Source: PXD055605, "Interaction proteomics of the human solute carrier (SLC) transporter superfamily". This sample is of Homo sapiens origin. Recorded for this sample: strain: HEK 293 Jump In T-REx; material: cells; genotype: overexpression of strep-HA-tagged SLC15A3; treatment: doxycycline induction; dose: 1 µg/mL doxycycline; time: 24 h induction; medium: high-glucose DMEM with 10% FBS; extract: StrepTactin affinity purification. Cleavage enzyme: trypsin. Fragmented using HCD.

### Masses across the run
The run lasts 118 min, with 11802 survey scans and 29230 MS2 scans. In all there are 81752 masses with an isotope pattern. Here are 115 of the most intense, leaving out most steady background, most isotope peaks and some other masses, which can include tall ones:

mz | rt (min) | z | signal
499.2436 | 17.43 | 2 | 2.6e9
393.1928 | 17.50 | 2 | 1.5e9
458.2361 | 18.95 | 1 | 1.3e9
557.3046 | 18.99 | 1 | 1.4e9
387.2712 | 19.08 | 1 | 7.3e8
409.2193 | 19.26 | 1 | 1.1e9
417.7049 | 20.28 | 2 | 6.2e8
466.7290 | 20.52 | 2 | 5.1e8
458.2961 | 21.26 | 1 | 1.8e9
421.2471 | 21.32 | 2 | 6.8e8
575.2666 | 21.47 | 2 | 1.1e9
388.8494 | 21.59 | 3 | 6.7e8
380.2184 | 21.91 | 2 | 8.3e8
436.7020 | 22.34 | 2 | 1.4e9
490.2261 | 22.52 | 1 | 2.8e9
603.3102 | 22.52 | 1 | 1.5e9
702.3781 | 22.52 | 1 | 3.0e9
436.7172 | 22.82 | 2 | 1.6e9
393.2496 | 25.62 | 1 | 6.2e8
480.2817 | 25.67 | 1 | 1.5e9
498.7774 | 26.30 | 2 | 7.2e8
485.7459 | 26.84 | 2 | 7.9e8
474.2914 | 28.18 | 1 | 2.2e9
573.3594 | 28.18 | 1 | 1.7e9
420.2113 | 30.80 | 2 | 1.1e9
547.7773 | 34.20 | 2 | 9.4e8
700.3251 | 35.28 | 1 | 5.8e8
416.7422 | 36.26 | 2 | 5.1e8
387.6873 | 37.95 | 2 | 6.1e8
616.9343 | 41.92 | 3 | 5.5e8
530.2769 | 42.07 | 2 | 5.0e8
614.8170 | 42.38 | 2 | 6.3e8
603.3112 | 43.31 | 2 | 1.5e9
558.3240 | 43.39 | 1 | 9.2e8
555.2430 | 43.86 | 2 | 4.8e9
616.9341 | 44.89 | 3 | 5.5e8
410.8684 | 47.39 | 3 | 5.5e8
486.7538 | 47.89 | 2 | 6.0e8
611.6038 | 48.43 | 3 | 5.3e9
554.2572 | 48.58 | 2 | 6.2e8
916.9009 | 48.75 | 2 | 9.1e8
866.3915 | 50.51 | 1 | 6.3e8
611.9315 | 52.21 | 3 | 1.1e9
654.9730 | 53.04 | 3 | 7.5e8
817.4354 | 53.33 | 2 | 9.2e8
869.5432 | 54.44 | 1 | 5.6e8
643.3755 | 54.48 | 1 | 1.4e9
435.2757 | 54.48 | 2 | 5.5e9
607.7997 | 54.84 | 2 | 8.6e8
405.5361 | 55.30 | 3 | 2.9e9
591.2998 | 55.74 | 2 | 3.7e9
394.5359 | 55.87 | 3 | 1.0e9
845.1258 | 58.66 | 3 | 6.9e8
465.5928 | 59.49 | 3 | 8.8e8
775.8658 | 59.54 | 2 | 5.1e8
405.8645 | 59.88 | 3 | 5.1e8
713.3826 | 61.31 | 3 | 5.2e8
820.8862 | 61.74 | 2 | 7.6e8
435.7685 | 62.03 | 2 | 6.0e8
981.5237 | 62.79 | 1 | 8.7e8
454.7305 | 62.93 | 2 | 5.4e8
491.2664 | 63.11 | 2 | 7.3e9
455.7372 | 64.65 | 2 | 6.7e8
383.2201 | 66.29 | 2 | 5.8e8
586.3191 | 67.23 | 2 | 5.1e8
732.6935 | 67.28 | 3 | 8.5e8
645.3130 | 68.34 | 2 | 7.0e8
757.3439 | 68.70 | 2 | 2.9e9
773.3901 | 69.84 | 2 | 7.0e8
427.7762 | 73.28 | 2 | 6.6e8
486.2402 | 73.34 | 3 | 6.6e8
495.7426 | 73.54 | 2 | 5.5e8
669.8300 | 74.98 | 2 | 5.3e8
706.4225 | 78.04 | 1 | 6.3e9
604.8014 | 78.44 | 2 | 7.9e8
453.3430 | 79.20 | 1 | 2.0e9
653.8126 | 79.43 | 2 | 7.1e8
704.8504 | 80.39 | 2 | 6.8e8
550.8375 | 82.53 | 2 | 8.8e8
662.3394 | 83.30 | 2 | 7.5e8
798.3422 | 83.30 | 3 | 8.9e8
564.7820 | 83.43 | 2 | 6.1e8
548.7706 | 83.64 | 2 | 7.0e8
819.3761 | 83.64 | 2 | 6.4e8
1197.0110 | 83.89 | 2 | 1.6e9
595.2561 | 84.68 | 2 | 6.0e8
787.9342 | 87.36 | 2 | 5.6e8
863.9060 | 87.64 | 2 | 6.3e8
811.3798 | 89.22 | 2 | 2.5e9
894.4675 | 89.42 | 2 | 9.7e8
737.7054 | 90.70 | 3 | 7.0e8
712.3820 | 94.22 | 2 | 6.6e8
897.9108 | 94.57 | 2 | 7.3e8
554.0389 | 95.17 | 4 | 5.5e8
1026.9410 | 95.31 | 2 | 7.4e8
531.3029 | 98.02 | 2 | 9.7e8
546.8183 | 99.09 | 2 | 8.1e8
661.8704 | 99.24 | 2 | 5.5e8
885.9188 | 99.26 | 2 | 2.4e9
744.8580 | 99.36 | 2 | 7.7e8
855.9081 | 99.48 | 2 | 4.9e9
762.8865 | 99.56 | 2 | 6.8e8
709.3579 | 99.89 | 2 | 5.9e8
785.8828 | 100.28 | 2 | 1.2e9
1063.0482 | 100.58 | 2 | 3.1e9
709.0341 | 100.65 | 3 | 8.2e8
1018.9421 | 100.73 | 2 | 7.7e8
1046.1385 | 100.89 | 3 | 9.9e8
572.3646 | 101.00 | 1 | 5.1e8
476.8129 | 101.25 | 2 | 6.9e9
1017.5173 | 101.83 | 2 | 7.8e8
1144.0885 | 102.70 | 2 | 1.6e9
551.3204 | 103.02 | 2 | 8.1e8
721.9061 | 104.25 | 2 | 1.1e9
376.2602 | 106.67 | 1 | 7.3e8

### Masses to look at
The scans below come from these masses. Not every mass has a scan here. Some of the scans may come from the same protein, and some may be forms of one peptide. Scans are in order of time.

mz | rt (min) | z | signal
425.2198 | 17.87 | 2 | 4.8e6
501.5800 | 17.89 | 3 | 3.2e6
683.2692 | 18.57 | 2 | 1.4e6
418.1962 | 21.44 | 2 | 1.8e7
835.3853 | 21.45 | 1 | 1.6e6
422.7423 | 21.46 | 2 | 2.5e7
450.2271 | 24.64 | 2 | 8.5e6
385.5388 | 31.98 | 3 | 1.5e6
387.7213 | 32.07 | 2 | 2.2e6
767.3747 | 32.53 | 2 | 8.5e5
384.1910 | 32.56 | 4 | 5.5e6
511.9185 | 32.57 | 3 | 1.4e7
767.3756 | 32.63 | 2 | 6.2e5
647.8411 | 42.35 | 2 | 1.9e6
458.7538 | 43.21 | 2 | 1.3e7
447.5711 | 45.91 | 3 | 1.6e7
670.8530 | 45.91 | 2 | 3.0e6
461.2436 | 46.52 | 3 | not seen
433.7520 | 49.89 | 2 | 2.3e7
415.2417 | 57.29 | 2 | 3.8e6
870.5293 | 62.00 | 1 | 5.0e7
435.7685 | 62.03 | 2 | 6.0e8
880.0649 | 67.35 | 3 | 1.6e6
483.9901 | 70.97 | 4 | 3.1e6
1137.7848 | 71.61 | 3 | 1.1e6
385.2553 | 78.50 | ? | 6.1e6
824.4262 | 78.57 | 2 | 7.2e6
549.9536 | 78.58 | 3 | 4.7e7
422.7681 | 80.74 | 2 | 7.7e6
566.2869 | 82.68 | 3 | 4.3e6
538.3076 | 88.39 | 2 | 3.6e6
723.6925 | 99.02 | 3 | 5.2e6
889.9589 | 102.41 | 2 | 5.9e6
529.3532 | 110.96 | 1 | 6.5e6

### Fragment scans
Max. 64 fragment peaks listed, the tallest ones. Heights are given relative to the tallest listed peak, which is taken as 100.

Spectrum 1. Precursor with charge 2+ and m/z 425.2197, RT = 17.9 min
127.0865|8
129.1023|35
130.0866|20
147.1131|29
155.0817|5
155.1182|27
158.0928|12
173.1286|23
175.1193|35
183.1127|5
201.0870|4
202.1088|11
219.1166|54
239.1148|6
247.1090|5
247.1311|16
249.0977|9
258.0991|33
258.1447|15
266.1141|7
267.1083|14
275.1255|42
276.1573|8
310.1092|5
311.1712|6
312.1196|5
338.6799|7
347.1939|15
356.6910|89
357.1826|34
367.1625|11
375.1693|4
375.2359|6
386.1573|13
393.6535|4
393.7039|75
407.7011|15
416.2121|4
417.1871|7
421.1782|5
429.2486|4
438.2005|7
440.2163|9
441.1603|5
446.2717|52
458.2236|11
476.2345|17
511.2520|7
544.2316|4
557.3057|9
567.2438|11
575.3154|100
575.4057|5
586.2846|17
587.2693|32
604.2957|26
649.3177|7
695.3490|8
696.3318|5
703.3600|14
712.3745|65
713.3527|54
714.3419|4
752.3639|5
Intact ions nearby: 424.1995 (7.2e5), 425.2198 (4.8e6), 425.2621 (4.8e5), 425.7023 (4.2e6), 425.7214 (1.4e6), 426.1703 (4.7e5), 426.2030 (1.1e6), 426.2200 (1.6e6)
Rank 1: HHEASIR, 99%
Source protein: Nuclear pore membrane glycoprotein 210 (NUP210, Q8TEM1)
Fragment ions: 575.3154 = y_5, 356.6910 = y_6++, 712.3745 = y_6, 446.2717 = y_4, 275.1255 = b_2, 175.1193 = y_1, 247.1311 = a_2, 386.1573 = b_3-H2O, 158.0928 = y_1-NH3, 557.3057 = y_5-H2O, 695.3490 = y_6-NH3, 375.2359 = y_3, 416.2121 = precursor-H2O++, 544.2316 = b_5-H2O, 429.2486 = y_4-NH3
Further peaks fit a co-eluting peptide: M[+15.9949]VQEAEK/2 at m/z 425.70, with 147.1131 = y_1, 247.1090 = b_2, 276.1573 = y_2, 347.1939 = y_3, 375.1693 = b_3, 476.2345 = y_4, 604.2957 = y_5, 703.3600 = y_6

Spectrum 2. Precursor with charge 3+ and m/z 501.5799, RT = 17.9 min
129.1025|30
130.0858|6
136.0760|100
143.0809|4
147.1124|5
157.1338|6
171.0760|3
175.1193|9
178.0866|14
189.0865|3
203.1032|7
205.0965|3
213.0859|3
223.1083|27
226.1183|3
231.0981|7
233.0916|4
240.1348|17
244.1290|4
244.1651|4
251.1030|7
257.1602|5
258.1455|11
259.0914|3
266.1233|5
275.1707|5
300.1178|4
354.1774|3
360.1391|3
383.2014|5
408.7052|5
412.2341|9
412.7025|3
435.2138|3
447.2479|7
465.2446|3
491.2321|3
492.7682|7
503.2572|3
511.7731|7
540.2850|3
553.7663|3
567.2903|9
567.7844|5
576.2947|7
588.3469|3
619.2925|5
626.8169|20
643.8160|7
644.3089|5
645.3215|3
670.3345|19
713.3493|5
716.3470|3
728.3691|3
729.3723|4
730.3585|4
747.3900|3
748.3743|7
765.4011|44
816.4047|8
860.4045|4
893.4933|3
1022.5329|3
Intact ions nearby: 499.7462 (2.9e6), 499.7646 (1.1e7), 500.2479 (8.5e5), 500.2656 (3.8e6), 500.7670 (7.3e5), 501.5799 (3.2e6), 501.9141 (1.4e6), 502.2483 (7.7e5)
Rank 1: YSTEEKPQQHQK, 99%
Source protein: m-AAA protease-interacting protein 1, mitochondrial (MAIP1, Q8WWC4)
Fragment ions: 136.0760 = immonium Y, 765.4011 = y_6, 129.1025 = y_1-H2O, 223.1083 = a_2, 626.8169 = y_10++, 670.3345 = y_11++, 258.1455 = y_2-NH3, 412.2341 = y_3, 567.2903 = y_9-H2O++, 748.3743 = y_6-NH3, 447.2479 = y_7++, 203.1032 = internal TE-CO, 231.0981 = internal TE, 576.2947 = y_9++, 511.7731 = y_8++, 251.1030 = b_2, 130.0858 = y_1-NH3, 383.2014 = y_6++, 619.2925 = internal PQQHQ, 257.1602 = y_2-H2O, 147.1124 = y_1, 567.7844 = y_9-NH3++, 275.1707 = y_2, 266.1233 = internal QH, 233.0916 = b_2-H2O, 360.1391 = internal TEE, 189.0865 = internal ST, 1022.5329 = y_8, 171.0760 = internal ST-H2O, 213.0859 = internal TE-H2O, 491.2321 = internal PQQH, 354.1774 = internal PQQ, 893.4933 = y_7, 259.0914 = internal EE, 503.2572 = y_8-NH3++, 540.2850 = y_4, 226.1183 = internal PQ

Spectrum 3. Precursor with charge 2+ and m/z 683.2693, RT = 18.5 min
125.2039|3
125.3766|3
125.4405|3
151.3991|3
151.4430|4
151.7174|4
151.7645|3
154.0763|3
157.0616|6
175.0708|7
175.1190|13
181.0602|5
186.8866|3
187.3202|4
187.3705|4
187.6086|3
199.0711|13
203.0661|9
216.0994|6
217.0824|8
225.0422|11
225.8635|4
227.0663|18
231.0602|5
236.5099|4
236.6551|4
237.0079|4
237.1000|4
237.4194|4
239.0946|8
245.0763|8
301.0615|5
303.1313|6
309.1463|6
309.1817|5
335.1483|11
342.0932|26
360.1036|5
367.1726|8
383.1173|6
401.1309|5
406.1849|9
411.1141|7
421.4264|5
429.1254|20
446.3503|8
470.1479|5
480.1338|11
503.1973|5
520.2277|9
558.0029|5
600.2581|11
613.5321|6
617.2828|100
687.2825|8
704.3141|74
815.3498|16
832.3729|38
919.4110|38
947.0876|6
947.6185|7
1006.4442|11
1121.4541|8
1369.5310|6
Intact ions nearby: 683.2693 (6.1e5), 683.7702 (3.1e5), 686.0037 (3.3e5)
Rank 1: EDDSSQSPNAC[+57.0215]R, 99%
Source protein: Endoplasmic reticulum-Golgi intermediate compartment protein 2 (ERGIC2, Q96RQ1)
Fragment ions: 617.2828 = y_5, 704.3141 = y_6, 832.3729 = y_7, 919.4110 = y_8, 342.0932 = b_3-H2O, 429.1254 = b_4-H2O, 227.0663 = b_2-H2O, 815.3498 = y_7-NH3, 175.1190 = y_1, 1006.4442 = y_9, 600.2581 = y_5-NH3, 335.1483 = y_2, 520.2277 = y_4, 406.1849 = y_3, 203.0661 = internal DS, 217.0824 = a_2, 687.2825 = y_6-NH3, 245.0763 = b_2, 1121.4541 = y_10, 175.0708 = internal SS, 157.0616 = internal SS-H2O, 216.0994 = internal SQ, 303.1313 = internal SSQ, 503.1973 = y_4-NH3, 360.1036 = b_3, 231.0602 = internal DD

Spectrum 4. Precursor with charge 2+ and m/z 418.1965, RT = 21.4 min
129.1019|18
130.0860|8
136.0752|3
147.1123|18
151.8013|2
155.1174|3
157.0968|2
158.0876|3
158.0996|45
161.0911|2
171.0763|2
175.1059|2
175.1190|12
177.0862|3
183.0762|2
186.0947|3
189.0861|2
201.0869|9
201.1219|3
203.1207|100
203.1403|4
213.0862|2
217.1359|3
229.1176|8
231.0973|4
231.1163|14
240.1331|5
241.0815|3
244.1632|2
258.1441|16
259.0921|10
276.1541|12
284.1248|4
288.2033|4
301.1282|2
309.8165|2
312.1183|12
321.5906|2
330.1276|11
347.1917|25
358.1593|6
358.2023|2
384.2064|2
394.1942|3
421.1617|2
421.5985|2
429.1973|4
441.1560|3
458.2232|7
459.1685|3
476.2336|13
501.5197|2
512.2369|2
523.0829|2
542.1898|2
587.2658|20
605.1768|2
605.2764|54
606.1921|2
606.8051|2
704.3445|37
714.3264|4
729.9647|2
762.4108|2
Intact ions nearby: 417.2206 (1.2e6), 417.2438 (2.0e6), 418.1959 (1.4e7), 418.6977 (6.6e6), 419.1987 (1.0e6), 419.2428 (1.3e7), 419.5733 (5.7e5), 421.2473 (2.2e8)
Rank 1: MVEEEAK, 90%; or MVEEAEK, 5%
Source protein: TBC1 domain family member 31 (TBC1D31, Q96DN5)
Fragment ions (best match): 203.1207 = a_2, 605.2764 = y_5, 704.3445 = y_6, 347.1917 = y_3, 587.2658 = y_5-H2O, 129.1019 = y_1-H2O, 147.1123 = y_1, 231.1163 = b_2, 476.2336 = y_4, 312.1183 = internal EEA-H2O, 330.1276 = internal EEA, 259.0921 = internal EE, 201.0869 = internal EA, 130.0860 = y_1-NH3, 229.1176 = internal VE, 458.2232 = y_4-H2O, 358.1593 = internal VEE, 231.0973 = internal EE-CO, 201.1219 = y_2-NH3, 459.1685 = internal EEEA, 241.0815 = internal EE-H2O, 183.0762 = internal EA-H2O

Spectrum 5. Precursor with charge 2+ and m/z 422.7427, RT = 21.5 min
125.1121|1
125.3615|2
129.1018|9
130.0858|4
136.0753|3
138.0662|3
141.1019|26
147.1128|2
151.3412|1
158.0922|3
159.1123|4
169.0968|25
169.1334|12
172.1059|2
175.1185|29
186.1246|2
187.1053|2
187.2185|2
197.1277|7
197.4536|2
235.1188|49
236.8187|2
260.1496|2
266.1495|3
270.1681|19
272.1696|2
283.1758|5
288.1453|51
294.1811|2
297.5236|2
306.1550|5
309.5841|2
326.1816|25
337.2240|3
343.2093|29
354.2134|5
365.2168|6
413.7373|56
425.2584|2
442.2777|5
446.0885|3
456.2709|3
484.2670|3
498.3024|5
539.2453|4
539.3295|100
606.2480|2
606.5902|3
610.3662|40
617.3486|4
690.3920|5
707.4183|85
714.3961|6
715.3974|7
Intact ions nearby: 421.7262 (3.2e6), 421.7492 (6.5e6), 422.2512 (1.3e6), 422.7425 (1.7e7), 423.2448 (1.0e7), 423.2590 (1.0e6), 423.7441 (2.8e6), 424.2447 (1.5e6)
Rank 1: HPAPVPAR, 99%
Source protein: Glucoside xylosyltransferase 2 (GXYLT2, A0PJZ3)
Fragment ions: 539.3295 = y_5, 707.4183 = y_7, 413.7373 = precursor-H2O++, 288.1453 = b_3-H2O, 235.1188 = b_2, 610.3662 = y_6, 175.1185 = y_1, 343.2093 = y_3, 141.1019 = internal PA-CO, 326.1816 = y_3-NH3, 169.0968 = internal PA, 270.1681 = y_5++, 169.1334 = internal PV-CO, 197.1277 = internal PV, 365.2168 = internal PAPV, 442.2777 = y_4, 306.1550 = b_3, 354.2134 = y_7++, 690.3920 = y_7-NH3, 484.2670 = b_5-H2O, 158.0922 = y_1-NH3, 266.1495 = internal PAP, 294.1811 = internal PVP

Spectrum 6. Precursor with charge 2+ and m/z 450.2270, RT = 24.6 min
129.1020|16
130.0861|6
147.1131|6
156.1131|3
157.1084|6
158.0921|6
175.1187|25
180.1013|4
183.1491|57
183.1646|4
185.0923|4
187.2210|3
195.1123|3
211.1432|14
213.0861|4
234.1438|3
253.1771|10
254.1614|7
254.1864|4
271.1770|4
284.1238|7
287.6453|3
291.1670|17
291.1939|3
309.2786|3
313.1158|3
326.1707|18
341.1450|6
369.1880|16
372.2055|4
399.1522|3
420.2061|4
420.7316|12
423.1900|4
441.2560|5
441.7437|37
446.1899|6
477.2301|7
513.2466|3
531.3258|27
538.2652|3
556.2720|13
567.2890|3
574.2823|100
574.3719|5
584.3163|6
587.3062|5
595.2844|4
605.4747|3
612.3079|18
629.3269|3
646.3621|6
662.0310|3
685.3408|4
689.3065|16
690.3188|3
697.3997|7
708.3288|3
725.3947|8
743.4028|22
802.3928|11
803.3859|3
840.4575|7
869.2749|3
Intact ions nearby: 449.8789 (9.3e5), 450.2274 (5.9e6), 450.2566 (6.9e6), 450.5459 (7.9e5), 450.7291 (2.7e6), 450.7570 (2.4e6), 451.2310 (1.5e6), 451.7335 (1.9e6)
Rank 1: PLDPGEGSK, 99%
Source protein: Xylosyltransferase 2 (XYLT2, Q9H1B5)
Fragment ions: 574.2823 = y_6, 183.1491 = a_2, 326.1707 = b_3, 291.1670 = y_3, 129.1020 = y_1-H2O, 689.3065 = y_7, 211.1432 = b_2, 556.2720 = y_6-H2O, 802.3928 = y_8, 477.2301 = y_5, 284.1238 = internal PGE, 147.1131 = y_1, 130.0861 = y_1-NH3, 341.1450 = internal PGEG, 185.0923 = internal DP-CO, 420.2061 = y_4, 213.0861 = internal DP, 287.6453 = y_6++, 234.1438 = y_2, 399.1522 = internal DPGE

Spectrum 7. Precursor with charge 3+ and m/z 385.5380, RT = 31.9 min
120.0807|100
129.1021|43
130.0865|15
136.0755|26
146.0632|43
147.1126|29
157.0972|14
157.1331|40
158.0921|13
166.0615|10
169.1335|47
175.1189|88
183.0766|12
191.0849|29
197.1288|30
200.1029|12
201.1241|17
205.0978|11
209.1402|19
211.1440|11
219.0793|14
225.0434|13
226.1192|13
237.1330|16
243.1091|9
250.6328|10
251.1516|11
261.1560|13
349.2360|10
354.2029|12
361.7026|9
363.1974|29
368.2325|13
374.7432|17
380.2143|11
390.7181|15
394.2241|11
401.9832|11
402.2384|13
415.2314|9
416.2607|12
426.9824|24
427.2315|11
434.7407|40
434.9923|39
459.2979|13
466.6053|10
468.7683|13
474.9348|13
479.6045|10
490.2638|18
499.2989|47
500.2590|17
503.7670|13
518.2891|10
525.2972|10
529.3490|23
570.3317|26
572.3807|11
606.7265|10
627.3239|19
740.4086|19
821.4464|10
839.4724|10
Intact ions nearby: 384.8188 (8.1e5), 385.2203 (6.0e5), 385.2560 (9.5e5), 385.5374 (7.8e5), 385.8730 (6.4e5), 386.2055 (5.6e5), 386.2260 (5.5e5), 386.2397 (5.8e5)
Rank 1: MSPVLHTQNK, 99%
Source protein: Nuclear pore membrane glycoprotein 210 (NUP210, Q8TEM1)
Fragment ions: 129.1021 = y_1-H2O, 147.1126 = y_1, 191.0849 = a_2, 740.4086 = y_6, 627.3239 = y_5, 490.2638 = y_4, 130.0865 = y_1-NH3, 219.0793 = b_2, 468.7683 = y_8++, 503.7670 = y_9-NH3++, 261.1560 = y_2, 839.4724 = y_7, 361.7026 = y_6-H2O++

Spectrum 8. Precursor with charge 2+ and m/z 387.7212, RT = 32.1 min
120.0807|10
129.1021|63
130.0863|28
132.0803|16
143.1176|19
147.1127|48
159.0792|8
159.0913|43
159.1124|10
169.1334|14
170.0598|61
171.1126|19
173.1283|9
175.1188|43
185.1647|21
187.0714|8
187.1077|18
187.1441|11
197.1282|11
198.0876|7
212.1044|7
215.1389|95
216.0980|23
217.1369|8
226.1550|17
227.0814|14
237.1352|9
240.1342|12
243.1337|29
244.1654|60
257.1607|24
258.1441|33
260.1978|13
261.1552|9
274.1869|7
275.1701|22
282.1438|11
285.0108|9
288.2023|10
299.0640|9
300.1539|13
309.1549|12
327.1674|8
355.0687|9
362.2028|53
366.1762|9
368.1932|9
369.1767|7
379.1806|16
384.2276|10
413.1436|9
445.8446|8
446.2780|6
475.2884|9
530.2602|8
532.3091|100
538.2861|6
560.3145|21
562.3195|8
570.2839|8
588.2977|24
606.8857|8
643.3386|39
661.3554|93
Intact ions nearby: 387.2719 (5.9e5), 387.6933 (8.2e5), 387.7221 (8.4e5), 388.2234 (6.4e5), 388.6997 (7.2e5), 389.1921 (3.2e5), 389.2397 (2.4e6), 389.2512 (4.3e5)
Rank 1: IEGLSQK, 99%
Source protein: N-acetylglucosamine-1-phosphotransferase subunits alpha/beta (GNPTAB, Q3T906)
Fragment ions: 532.3091 = y_5, 215.1389 = a_2, 661.3554 = y_6, 129.1021 = y_1-H2O, 362.2028 = y_3, 147.1127 = y_1, 643.3386 = y_6-H2O, 258.1441 = y_2-NH3, 243.1337 = b_2, 130.0863 = y_1-NH3, 257.1607 = y_2-H2O, 216.0980 = internal SQ, 275.1701 = y_2, 171.1126 = internal GL, 143.1176 = internal GL-CO, 300.1539 = b_3, 282.1438 = b_3-H2O, 475.2884 = y_4, 187.0714 = internal EG, 198.0876 = internal SQ-H2O

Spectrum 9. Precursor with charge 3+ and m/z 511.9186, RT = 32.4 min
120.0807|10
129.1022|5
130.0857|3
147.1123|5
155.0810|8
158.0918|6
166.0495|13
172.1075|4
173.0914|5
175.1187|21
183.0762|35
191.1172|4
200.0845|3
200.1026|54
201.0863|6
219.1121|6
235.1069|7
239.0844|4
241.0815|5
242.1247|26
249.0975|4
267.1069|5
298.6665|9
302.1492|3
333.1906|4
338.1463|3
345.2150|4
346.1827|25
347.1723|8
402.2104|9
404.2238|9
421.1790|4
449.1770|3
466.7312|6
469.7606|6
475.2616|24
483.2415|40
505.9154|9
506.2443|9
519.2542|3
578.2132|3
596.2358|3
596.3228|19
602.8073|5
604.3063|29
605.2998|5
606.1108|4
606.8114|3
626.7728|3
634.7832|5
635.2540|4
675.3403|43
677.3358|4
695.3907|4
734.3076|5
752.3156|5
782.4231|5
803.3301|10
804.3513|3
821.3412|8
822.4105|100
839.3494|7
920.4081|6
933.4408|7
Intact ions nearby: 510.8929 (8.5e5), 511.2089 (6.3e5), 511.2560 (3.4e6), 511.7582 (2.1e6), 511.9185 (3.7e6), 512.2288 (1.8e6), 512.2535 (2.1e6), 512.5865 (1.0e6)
Rank 1: EAEHEGVSVLHGNR, 99%
Source protein: Glucoside xylosyltransferase 2 (GXYLT2, A0PJZ3)
Fragment ions: 483.2415 = y_4, 183.0762 = b_2-H2O, 242.1247 = y_4++, 346.1827 = y_3, 175.1187 = y_1, 596.3228 = y_5, 506.2443 = precursor-NH3+++, 505.9154 = precursor-H2O+++, 298.6665 = y_5++, 402.2104 = y_11+++, 821.3412 = b_8-H2O, 839.3494 = b_8, 201.0863 = b_2, 469.7606 = y_9++, 158.0918 = y_1-NH3, 920.4081 = b_9-H2O, 173.0914 = a_2, 782.4231 = y_7, 602.8073 = y_11++, 752.3156 = b_7, 734.3076 = b_7-H2O, 695.3907 = y_6, 449.1770 = b_4-H2O, 596.2358 = b_5, 338.1463 = internal AEH, 578.2132 = b_5-H2O

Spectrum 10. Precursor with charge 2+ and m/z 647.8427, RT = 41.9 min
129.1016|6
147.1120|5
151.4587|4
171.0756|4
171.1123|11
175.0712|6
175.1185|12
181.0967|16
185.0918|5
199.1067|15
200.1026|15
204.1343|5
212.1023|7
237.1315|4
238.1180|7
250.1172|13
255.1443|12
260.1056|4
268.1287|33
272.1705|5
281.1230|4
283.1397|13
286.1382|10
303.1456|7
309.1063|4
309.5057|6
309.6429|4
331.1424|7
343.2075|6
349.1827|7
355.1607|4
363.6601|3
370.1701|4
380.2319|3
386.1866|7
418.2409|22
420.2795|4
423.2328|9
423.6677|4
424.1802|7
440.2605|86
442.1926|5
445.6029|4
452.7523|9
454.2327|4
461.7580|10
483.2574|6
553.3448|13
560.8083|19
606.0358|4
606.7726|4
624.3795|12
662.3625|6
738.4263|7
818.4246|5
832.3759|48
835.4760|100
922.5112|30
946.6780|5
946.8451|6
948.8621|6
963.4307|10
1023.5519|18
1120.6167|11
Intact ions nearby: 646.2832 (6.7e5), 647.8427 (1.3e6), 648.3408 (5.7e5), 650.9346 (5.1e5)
Rank 1: SSPTSPNALPPAR, 98%
Source protein: Nuclear pore membrane glycoprotein 210 (NUP210, Q8TEM1)
Fragment ions: 835.4760 = y_8, 440.2605 = y_4, 268.1287 = internal SPT-H2O, 922.5112 = y_9, 418.2409 = y_8++, 560.8083 = y_11++, 1023.5519 = y_10, 181.0967 = internal PT-H2O, 199.1067 = internal PT, 553.3448 = y_5, 283.1397 = internal PNA, 624.3795 = y_6, 175.1185 = y_1, 1120.6167 = y_11, 171.1123 = internal PT-CO, 461.7580 = y_9++, 286.1382 = internal SPT, 423.2328 = y_4-NH3, 452.7523 = y_9-H2O++, 738.4263 = y_7, 212.1023 = internal PN, 343.2075 = y_3, 175.0712 = b_2, 442.1926 = b_5-H2O, 185.0918 = internal SP, 370.1701 = internal SPNA, 355.1607 = b_4-H2O

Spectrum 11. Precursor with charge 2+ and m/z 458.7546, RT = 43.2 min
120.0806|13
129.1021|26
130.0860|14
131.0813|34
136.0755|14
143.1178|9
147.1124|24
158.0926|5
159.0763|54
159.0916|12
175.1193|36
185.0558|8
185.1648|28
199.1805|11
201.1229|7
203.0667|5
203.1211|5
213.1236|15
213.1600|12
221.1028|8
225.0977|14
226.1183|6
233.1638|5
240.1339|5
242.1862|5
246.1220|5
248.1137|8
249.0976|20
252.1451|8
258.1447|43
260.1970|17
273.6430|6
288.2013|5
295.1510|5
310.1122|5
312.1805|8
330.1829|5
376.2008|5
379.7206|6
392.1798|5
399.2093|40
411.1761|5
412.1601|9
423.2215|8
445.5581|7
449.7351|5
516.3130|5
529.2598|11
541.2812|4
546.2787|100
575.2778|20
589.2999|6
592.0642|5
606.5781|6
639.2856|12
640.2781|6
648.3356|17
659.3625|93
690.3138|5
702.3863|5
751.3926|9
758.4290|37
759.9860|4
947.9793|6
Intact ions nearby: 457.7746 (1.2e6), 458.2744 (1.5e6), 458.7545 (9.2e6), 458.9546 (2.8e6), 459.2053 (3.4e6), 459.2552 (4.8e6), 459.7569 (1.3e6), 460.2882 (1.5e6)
Rank 1: SAVLFSHR, 99%
Source protein: Glucoside xylosyltransferase 2 (GXYLT2, A0PJZ3)
Fragment ions: 546.2787 = y_4, 659.3625 = y_5, 159.0763 = b_2, 258.1447 = b_3, 399.2093 = y_3, 758.4290 = y_6, 175.1193 = y_1, 131.0813 = a_2, 185.1648 = internal VL-CO, 225.0977 = internal SH, 120.0806 = immonium F, 213.1600 = internal VL, 312.1805 = y_2, 273.6430 = y_4++, 379.7206 = y_6++, 295.1510 = y_2-NH3, 158.0926 = y_1-NH3, 240.1339 = b_3-H2O, 330.1829 = y_5++

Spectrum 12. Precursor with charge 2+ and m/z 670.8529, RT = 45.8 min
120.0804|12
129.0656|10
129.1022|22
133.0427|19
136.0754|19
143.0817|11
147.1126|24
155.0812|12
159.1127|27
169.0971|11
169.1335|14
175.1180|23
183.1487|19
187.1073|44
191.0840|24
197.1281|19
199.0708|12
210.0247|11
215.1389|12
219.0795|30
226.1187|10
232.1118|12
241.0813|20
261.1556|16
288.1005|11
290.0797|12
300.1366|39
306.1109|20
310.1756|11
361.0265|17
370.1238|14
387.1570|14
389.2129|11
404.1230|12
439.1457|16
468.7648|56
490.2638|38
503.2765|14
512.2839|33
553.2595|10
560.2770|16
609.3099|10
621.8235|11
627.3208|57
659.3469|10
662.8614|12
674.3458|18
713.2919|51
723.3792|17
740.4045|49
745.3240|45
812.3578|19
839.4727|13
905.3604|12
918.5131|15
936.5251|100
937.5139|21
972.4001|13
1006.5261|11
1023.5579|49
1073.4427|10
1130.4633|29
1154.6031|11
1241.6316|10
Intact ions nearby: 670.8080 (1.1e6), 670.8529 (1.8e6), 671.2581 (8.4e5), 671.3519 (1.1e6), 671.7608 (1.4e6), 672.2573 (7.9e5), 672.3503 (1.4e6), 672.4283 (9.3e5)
Relative to scan 7, the neutral mass is about 186.10 Da heavier. Shared peaks include scan 7's y_1, y_2, y_4, y_5, y_6, y_7 and y_8++.
Rank 1: VSMSPVLHTQNK, 99%
Source protein: Nuclear pore membrane glycoprotein 210 (NUP210, Q8TEM1)
Fragment ions: 936.5251 = y_8, 627.3208 = y_5, 468.7648 = y_8++, 740.4045 = y_6, 1023.5579 = y_9, 187.1073 = b_2, 300.1366 = b_3-H2O, 490.2638 = y_4, 512.2839 = y_9++, 219.0795 = internal SM, 159.1127 = a_2, 191.0840 = internal SM-CO, 147.1126 = y_1, 129.1022 = y_1-H2O, 306.1109 = internal SMS, 197.1281 = internal PV, 723.3792 = y_6-NH3, 261.1556 = y_2, 918.5131 = y_8-H2O, 503.2765 = y_9-H2O++, 169.1335 = internal PV-CO, 839.4727 = y_7, 1154.6031 = y_10, 169.0971 = b_2-H2O, 288.1005 = internal SMS-H2O, 1006.5261 = y_9-NH3, 389.2129 = y_3, 1241.6316 = y_11, 609.3099 = y_5-H2O

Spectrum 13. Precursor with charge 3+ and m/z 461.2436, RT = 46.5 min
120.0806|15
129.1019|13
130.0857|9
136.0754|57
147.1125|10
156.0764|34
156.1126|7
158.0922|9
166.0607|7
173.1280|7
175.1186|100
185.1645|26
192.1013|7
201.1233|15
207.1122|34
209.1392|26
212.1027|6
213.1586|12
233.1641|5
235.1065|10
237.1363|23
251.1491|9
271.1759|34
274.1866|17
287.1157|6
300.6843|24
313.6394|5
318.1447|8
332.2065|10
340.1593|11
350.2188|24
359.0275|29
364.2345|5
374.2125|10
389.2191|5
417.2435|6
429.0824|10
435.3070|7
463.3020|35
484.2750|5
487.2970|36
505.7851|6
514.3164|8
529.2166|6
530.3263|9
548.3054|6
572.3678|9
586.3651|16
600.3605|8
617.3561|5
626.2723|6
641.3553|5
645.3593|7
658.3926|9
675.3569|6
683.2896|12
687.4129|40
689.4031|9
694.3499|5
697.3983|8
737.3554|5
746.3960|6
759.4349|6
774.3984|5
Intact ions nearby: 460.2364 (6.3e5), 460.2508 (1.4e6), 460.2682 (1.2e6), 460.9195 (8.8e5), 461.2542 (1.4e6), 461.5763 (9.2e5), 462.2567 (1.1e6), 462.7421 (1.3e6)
Rank 1: HVIIHVGPNQMH, 99%
Source protein: Glucoside xylosyltransferase 2 (GXYLT2, A0PJZ3)
Fragment ions: 463.3020 = b_4, 156.0764 = y_1, 209.1392 = a_2, 300.6843 = b_5++, 350.2188 = b_3, 237.1363 = b_2, 683.2896 = y_6, 340.1593 = internal PNQ, 332.2065 = b_3-H2O, 572.3678 = a_5, 600.3605 = b_5, 435.3070 = a_4, 626.2723 = y_5, 529.2166 = y_4, 548.3054 = b_10++, 287.1157 = y_2, 313.6394 = y_5++, 484.2750 = b_9++, 364.2345 = internal IIH

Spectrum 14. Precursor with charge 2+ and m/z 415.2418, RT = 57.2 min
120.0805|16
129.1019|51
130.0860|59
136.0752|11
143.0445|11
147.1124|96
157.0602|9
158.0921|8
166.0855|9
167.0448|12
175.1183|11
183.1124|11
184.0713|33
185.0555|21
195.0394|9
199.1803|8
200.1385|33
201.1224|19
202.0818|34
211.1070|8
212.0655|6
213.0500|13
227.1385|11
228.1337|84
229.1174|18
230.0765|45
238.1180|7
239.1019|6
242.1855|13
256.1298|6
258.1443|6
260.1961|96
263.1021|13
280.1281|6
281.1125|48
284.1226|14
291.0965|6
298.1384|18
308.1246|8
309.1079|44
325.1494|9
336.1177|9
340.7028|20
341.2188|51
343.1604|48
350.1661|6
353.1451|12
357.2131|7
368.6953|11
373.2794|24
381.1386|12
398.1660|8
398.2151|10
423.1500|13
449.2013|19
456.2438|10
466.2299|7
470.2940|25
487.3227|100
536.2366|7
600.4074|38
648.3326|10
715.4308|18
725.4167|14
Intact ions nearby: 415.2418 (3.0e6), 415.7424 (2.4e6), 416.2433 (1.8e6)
Rank 1: NDINILK, 99%
Source protein: Golgi apparatus protein 1 (GLG1, Q92896)
Fragment ions: 487.3227 = y_4, 260.1961 = y_2, 147.1124 = y_1, 228.1337 = internal IN, 130.0860 = y_1-NH3, 129.1019 = y_1-H2O, 341.2188 = internal INI, 343.1604 = b_3, 230.0765 = b_2, 600.4074 = y_5, 202.0818 = a_2, 200.1385 = internal IN-CO, 470.2940 = y_4-NH3, 373.2794 = y_3, 201.1224 = internal DI-CO, 229.1174 = internal DI, 715.4308 = y_6, 242.1855 = y_2-H2O, 213.0500 = b_2-NH3, 456.2438 = internal DINI, 325.1494 = b_3-H2O, 212.0655 = b_2-H2O

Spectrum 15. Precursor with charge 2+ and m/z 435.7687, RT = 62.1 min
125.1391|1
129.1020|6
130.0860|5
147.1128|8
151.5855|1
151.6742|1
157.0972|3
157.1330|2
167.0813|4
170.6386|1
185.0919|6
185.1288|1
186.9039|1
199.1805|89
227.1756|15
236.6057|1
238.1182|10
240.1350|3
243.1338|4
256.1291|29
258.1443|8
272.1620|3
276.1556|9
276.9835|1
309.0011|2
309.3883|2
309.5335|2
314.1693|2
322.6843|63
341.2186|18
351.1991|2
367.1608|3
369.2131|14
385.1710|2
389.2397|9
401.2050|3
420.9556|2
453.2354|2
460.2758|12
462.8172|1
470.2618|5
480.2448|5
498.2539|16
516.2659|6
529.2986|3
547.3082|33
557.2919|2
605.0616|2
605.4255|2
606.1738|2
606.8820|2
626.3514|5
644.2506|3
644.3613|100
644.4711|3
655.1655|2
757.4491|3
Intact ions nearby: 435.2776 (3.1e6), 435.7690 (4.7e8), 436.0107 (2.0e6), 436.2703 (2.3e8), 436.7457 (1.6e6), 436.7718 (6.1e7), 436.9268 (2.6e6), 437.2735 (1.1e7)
Rank 1: LLPGTIEK, 99%
Source protein: Rho guanine nucleotide exchange factor 7 (ARHGEF7, Q14155)
Fragment ions: 644.3613 = y_6, 199.1805 = a_2, 322.6843 = y_6++, 547.3082 = y_5, 256.1291 = internal PGT, 498.2539 = internal PGTIE, 227.1756 = b_2, 369.2131 = internal LPGT, 238.1182 = internal PGT-H2O, 389.2397 = y_3, 276.1556 = y_2, 258.1443 = y_2-H2O, 147.1128 = y_1, 129.1020 = y_1-H2O, 626.3514 = y_6-H2O, 130.0860 = y_1-NH3, 243.1338 = internal IE, 272.1620 = internal GTI, 529.2986 = y_5-H2O, 401.2050 = internal GTIE, 757.4491 = y_7, 314.1693 = y_6-NH3++

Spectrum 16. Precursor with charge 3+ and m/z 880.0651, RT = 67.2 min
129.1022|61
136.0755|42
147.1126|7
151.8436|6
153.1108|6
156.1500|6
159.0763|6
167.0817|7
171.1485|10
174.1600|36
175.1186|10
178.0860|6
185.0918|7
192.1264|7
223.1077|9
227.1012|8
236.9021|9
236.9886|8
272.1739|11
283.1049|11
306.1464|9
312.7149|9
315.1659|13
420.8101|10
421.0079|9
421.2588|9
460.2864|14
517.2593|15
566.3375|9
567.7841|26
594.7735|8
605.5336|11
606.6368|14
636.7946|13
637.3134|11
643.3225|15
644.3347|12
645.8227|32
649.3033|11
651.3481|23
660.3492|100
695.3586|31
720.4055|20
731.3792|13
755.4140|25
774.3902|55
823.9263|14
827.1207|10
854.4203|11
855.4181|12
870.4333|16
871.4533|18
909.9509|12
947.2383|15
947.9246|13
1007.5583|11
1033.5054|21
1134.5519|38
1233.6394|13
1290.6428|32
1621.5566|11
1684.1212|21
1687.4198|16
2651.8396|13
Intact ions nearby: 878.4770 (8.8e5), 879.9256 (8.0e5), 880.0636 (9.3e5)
Rank 1: MFQYENEINDMSTSATNEAALEK via the M+2 peak, 40%
Source protein: Isoform 4 of Dynein axonemal heavy chain 14 (DNAH14, Q0VDD8-4), if the peptide is right
Fragment ions: 660.3492 = y_6, 129.1022 = y_1-H2O, 774.3902 = y_7, 136.0755 = immonium Y, 1134.5519 = y_11, 567.7841 = y_11++, 1033.5054 = y_10, 517.2593 = y_10++, 643.3225 = y_6-NH3, 147.1126 = y_1

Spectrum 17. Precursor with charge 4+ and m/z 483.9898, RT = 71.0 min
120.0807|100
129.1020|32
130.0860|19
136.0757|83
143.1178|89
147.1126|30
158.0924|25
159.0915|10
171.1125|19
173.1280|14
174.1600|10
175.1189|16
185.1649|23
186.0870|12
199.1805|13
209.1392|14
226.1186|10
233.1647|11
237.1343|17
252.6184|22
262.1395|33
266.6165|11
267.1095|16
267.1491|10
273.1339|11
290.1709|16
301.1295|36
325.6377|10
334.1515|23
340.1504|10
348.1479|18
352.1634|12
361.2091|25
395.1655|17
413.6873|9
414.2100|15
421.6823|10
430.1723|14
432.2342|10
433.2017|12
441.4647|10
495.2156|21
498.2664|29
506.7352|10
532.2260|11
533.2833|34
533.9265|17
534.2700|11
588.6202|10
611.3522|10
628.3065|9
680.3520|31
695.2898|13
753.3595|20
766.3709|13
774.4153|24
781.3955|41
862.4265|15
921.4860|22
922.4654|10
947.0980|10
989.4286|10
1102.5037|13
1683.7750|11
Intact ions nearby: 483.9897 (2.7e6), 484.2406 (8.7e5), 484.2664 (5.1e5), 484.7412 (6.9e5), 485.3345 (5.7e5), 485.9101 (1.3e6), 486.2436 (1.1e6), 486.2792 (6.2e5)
Rank 1: AVYHEQHFFYIHVDK, 99%
Source protein: Xylosyltransferase 2 (XYLT2, Q9H1B5)
Fragment ions: 120.0807 = immonium F, 143.1178 = a_2, 136.0757 = immonium Y, 301.1295 = internal YH, 262.1395 = y_2, 129.1020 = y_1-H2O, 147.1126 = y_1, 498.2664 = y_4, 361.2091 = y_3, 774.4153 = y_6, 921.4860 = y_7, 130.0860 = y_1-NH3, 171.1125 = b_2, 395.1655 = internal HEQ, 533.9265 = y_12+++, 237.1343 = internal HV, 267.1095 = internal HE, 414.2100 = internal YIH, 430.1723 = internal YHE, 209.1392 = internal HV-CO, 352.1634 = internal HVD, 433.2017 = b_7++, 273.1339 = internal YH-CO, 532.2260 = internal HEQH, 506.7352 = b_8++, 441.4647 = y_13++++, 611.3522 = y_5

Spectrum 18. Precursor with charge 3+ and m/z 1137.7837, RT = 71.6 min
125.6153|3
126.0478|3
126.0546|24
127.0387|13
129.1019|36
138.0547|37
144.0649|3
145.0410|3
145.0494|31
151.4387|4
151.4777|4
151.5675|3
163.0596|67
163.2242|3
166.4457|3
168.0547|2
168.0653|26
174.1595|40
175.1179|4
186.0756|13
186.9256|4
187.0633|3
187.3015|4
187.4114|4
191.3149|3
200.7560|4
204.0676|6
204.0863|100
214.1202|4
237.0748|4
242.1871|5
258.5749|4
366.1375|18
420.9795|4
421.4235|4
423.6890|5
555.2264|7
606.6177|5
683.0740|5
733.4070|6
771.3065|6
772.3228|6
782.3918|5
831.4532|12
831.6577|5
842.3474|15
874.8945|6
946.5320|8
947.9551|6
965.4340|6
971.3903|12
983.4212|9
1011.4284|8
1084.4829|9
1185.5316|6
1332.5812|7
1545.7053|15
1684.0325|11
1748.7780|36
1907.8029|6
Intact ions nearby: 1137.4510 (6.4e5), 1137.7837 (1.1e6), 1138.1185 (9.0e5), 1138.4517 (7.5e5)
Rank 1: VN[+1864.6342]FTLEASEGC[+57.0215]YR via the M+1 peak, 90%
Source protein: Nuclear pore membrane glycoprotein 210 (NUP210, Q8TEM1)
Fragment ions: 204.0863 = oxonium HexNAc, 138.0547 = oxonium HexNAc fragment, 1748.7780 = Y1, 168.0653 = oxonium HexNAc-2H2O, 366.1375 = oxonium HexHexNAc, 1545.7053 = Y0, 842.3474 = y_7, 186.0756 = oxonium HexNAc-H2O, 971.3903 = y_8, 1084.4829 = y_9, 1332.5812 = y_11, 555.2264 = y_4, 771.3065 = y_6, 874.8945 = Y1++, 1185.5316 = y_10, 175.1179 = y_1, 214.1202 = b_2, 144.0649 = oxonium HexNAc fragment

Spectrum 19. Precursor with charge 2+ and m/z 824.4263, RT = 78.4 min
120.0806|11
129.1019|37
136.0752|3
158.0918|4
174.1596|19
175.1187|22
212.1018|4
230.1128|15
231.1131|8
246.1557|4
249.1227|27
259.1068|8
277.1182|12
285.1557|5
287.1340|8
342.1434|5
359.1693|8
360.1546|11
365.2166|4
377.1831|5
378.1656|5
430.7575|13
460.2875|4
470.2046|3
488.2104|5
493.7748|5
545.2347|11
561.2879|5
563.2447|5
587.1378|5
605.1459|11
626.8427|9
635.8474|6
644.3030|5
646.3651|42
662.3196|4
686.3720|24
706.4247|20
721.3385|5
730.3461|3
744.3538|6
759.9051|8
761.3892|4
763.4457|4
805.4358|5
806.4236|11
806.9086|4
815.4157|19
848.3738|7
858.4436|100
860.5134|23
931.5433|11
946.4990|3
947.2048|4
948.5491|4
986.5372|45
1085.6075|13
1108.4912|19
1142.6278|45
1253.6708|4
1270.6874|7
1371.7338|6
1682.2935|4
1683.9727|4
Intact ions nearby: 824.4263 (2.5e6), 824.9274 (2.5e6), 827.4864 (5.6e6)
Rank 1: EFTQGVKPDWTIAR, 99%
Source protein: m-AAA protease-interacting protein 1, mitochondrial (MAIP1, Q8WWC4)
Fragment ions: 858.4436 = y_7, 1142.6278 = y_10, 986.5372 = y_8, 646.3651 = y_5, 249.1227 = a_2, 686.3720 = y_12++, 175.1187 = y_1, 815.4157 = precursor-H2O++, 230.1128 = internal TQ, 1085.6075 = y_9, 277.1182 = b_2, 545.2347 = b_5-H2O, 360.1546 = b_3-H2O, 120.0806 = immonium F, 626.8427 = y_11-H2O++, 359.1693 = internal FTQ-H2O, 259.1068 = b_2-H2O, 287.1340 = internal TQG, 759.9051 = y_13++, 1270.6874 = y_11, 1371.7338 = y_12, 635.8474 = y_11++, 563.2447 = b_5, 644.3030 = b_6-H2O, 377.1831 = internal FTQ, 378.1656 = b_3, 285.1557 = internal QGV, 493.7748 = y_8++, 488.2104 = b_4-H2O, 246.1557 = y_2, 761.3892 = y_6, 1253.6708 = y_11-NH3, 158.0918 = y_1-NH3, 662.3196 = b_6, 212.1018 = internal TQ-H2O, 460.2875 = y_4

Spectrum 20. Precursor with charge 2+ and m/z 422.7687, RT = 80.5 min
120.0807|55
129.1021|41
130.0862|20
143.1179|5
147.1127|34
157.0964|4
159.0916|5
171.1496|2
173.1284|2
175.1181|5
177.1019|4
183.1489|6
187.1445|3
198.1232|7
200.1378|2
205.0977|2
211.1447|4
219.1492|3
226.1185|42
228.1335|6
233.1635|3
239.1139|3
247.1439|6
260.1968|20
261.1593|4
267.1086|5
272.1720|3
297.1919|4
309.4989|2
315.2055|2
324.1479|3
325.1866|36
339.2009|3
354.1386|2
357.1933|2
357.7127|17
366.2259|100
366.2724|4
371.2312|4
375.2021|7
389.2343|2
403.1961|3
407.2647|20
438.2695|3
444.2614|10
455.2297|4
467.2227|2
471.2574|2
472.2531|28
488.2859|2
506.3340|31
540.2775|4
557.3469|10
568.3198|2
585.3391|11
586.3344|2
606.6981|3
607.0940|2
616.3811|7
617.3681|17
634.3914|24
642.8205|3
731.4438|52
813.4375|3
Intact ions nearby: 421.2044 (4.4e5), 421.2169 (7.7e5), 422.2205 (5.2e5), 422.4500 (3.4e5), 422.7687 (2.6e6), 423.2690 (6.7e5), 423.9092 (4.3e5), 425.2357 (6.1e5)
Rank 1: IPQVFLK, 98%
Source protein: Glucoside xylosyltransferase 2 (GXYLT2, A0PJZ3) (or a close relative)
Fragment ions: 366.2259 = y_6++, 120.0807 = immonium F, 731.4438 = y_6, 226.1185 = internal PQ, 129.1021 = y_1-H2O, 325.1866 = internal PQV, 147.1127 = y_1, 506.3340 = y_4, 472.2531 = internal PQVF, 634.3914 = y_5, 407.2647 = y_3, 130.0862 = y_1-NH3, 260.1968 = y_2, 617.3681 = y_5-NH3, 357.7127 = y_6-NH3++, 585.3391 = b_5, 557.3469 = a_5, 375.2021 = internal QVF, 198.1232 = internal PQ-CO, 183.1489 = a_2, 228.1335 = internal QV, 247.1439 = internal VF, 211.1447 = b_2, 261.1593 = internal FL, 233.1635 = internal FL-CO, 219.1492 = internal VF-CO, 339.2009 = b_3, 438.2695 = b_4, 488.2859 = internal QVFL, 200.1378 = internal QV-CO

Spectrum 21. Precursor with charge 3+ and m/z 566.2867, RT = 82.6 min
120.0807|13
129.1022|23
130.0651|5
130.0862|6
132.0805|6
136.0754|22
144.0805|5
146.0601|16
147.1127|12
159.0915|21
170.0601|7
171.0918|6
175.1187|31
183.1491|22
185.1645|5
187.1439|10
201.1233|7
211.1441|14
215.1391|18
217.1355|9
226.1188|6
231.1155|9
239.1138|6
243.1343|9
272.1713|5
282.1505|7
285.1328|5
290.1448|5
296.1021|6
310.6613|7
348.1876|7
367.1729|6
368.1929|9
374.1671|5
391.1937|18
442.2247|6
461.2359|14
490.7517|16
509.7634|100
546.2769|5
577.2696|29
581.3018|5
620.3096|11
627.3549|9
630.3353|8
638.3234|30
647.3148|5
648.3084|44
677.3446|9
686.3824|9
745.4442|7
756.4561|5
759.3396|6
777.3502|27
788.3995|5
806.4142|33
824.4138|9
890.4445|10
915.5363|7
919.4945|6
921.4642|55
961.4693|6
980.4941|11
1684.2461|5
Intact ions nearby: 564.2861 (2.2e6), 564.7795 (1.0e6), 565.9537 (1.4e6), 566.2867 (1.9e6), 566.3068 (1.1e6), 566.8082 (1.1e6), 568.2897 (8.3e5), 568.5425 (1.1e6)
Rank 1: HTQLTGPALEAWTDR via the M+1 peak, 99%
Source protein: Xylosyltransferase 2 (XYLT2, Q9H1B5)
Fragment ions: 648.3084 = y_5, 806.4142 = b_8, 175.1187 = y_1, 638.3234 = b_6, 577.2696 = y_4, 777.3502 = y_6, 159.0915 = immonium W, 391.1937 = y_3, 620.3096 = b_6-H2O, 890.4445 = y_7, 368.1929 = b_7++, 282.1505 = b_5-H2O++, 310.6613 = b_6-H2O++, 759.3396 = y_6-H2O, 239.1138 = b_2, 919.4945 = b_9, 367.1729 = b_3, 961.4693 = y_8, 226.1188 = internal GPA, 581.3018 = b_5, 290.1448 = y_2, 374.1671 = y_3-NH3, 788.3995 = b_8-H2O

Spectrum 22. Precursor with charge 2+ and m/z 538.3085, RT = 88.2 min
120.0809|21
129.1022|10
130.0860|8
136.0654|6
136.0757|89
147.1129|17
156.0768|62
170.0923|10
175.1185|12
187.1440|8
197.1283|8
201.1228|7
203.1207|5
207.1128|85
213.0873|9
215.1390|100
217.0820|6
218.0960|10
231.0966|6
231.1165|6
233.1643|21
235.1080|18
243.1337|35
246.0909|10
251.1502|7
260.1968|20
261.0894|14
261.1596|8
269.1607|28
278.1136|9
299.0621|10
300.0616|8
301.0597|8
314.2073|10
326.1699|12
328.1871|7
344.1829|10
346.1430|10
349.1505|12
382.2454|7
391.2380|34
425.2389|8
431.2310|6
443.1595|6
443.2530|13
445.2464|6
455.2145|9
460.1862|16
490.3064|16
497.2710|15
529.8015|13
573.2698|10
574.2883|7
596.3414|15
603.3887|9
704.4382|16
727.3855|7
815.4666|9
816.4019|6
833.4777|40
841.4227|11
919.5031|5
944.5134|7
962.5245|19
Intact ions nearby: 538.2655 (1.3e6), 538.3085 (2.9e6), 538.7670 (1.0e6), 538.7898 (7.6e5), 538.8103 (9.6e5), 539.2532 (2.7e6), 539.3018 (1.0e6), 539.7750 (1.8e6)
Rank 1: LEETLVMLK, 99%
Source protein: Glucoside xylosyltransferase 2 (GXYLT2, A0PJZ3)
Fragment ions: 215.1390 = a_2, 833.4777 = y_7, 243.1337 = b_2, 391.2380 = y_3, 260.1968 = y_2, 962.5245 = y_8, 147.1129 = y_1, 704.4382 = y_6, 490.3064 = y_4, 443.2530 = internal ETLV, 314.2073 = internal TLV, 129.1022 = y_1-H2O, 344.1829 = a_3, 815.4666 = y_7-H2O, 603.3887 = y_5, 455.2145 = b_4-H2O, 130.0860 = y_1-NH3, 944.5134 = y_8-H2O, 445.2464 = internal TLVM

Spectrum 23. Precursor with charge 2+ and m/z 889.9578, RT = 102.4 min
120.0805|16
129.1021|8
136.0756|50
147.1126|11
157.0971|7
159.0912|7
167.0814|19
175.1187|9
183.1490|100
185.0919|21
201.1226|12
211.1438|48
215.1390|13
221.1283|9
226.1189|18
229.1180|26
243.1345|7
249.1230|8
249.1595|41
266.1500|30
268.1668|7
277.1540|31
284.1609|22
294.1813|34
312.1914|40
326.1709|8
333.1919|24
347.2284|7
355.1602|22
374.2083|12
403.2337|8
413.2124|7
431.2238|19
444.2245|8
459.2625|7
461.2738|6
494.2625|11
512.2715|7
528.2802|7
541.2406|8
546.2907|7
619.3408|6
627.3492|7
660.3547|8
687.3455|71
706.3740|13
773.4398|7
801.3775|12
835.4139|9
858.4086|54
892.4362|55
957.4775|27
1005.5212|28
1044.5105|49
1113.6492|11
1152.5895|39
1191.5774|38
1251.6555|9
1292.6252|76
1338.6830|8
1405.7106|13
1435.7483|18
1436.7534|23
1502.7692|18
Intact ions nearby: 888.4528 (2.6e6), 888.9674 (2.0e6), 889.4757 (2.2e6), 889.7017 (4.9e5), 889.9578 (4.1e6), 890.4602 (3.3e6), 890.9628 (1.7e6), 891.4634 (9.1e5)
Rank 1: IYPITFSVGNPQEWK, 99%
Source protein: Glucoside xylosyltransferase 2 (GXYLT2, A0PJZ3)
Fragment ions: 183.1490 = internal PI-CO, 1292.6252 = y_11, 687.3455 = y_5, 858.4086 = y_7, 136.0756 = immonium Y, 1044.5105 = y_9, 211.1438 = internal PI, 249.1595 = a_2, 312.1914 = internal PIT, 1191.5774 = y_10, 294.1813 = internal PIT-H2O, 277.1540 = b_2, 957.4775 = y_8, 333.1919 = y_2, 355.1602 = internal PQE, 1502.7692 = y_13, 226.1189 = internal PQ, 120.0805 = immonium F, 215.1390 = internal IT, 1405.7106 = y_12, 374.2083 = b_3, 147.1126 = y_1, 221.1283 = internal TF-CO, 541.2406 = internal PQEW, 129.1021 = y_1-H2O, 444.2245 = y_3-H2O, 249.1230 = internal TF, 159.0912 = immonium W, 459.2625 = internal PITF, 157.0971 = internal VG, 546.2907 = internal PITFS

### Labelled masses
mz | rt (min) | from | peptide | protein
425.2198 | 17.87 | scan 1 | HHEASIR | NUP210
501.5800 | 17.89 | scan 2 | YSTEEKPQQHQK | MAIP1
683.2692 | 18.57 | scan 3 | EDDSSQSPNAC[+57.0215]R | ERGIC2
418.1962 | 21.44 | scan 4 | MVEEEAK | TBC1D31
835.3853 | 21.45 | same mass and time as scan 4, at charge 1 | MVEEEAK | TBC1D31
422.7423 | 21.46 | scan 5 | HPAPVPAR | GXYLT2
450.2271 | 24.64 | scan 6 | PLDPGEGSK | XYLT2
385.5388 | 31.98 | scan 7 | MSPVLHTQNK | NUP210
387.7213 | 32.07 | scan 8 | IEGLSQK | GNPTAB
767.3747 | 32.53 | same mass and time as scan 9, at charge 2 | EAEHEGVSVLHGNR | GXYLT2
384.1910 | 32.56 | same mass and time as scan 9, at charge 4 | EAEHEGVSVLHGNR | GXYLT2
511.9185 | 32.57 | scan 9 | EAEHEGVSVLHGNR | GXYLT2
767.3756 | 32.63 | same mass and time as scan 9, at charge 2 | EAEHEGVSVLHGNR | GXYLT2
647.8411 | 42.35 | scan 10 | SSPTSPNALPPAR | NUP210
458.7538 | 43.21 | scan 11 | SAVLFSHR | GXYLT2
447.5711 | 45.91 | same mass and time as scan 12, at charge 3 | VSMSPVLHTQNK | NUP210
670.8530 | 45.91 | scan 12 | VSMSPVLHTQNK | NUP210
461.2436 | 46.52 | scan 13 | HVIIHVGPNQMH | GXYLT2
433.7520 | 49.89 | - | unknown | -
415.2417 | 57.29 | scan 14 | NDINILK | GLG1
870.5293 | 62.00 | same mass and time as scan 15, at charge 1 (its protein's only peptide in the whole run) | LLPGTIEK | ARHGEF7 (rests on one peptide)
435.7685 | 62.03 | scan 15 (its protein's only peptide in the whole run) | LLPGTIEK | ARHGEF7 (rests on one peptide)
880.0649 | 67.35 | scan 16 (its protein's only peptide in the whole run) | MFQYENEINDMSTSATNEAALEK via the M+2 peak (only a guess) | DNAH14, if the peptide is right (rests on one peptide)
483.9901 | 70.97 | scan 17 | AVYHEQHFFYIHVDK | XYLT2
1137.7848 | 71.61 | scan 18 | VN[+1864.6342]FTLEASEGC[+57.0215]YR via the M+1 peak | NUP210
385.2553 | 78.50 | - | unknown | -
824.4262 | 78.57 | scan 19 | EFTQGVKPDWTIAR | MAIP1
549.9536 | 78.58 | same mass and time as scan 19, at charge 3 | EFTQGVKPDWTIAR | MAIP1
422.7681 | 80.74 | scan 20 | IPQVFLK | GXYLT2 (or a close relative)
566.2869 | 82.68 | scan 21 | HTQLTGPALEAWTDR via the M+1 peak | XYLT2
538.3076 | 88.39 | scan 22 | LEETLVMLK | GXYLT2
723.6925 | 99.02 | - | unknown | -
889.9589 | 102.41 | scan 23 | IYPITFSVGNPQEWK | GXYLT2
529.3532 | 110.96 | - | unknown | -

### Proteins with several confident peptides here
- Scans 1, 7, 10, 12 and 18: 5 peptides of Nuclear pore membrane glycoprotein 210 (NUP210, Q8TEM1). These scans cover residues 43-55, 1226-1232, 1379-1390 and 1859-1871 of its 1887 residues.
- Scans 2 and 19: 2 peptides of m-AAA protease-interacting protein 1, mitochondrial (MAIP1, Q8WWC4). These scans cover residues 96-107 and 270-283 of its 291 residues.
- Scans 5, 9, 11, 13, 20, 22 and 23: 7 peptides of Glucoside xylosyltransferase 2 (GXYLT2, A0PJZ3). These scans cover residues 46-53, 121-137, 172-186, 350-363, 413-419 and 432-443 of its 443 residues. 1 of the peptides could also come from a close relative.
- Scans 6, 17 and 21: 3 peptides of Xylosyltransferase 2 (XYLT2, Q9H1B5). These scans cover residues 54-62, 254-268 and 800-814 of its 865 residues.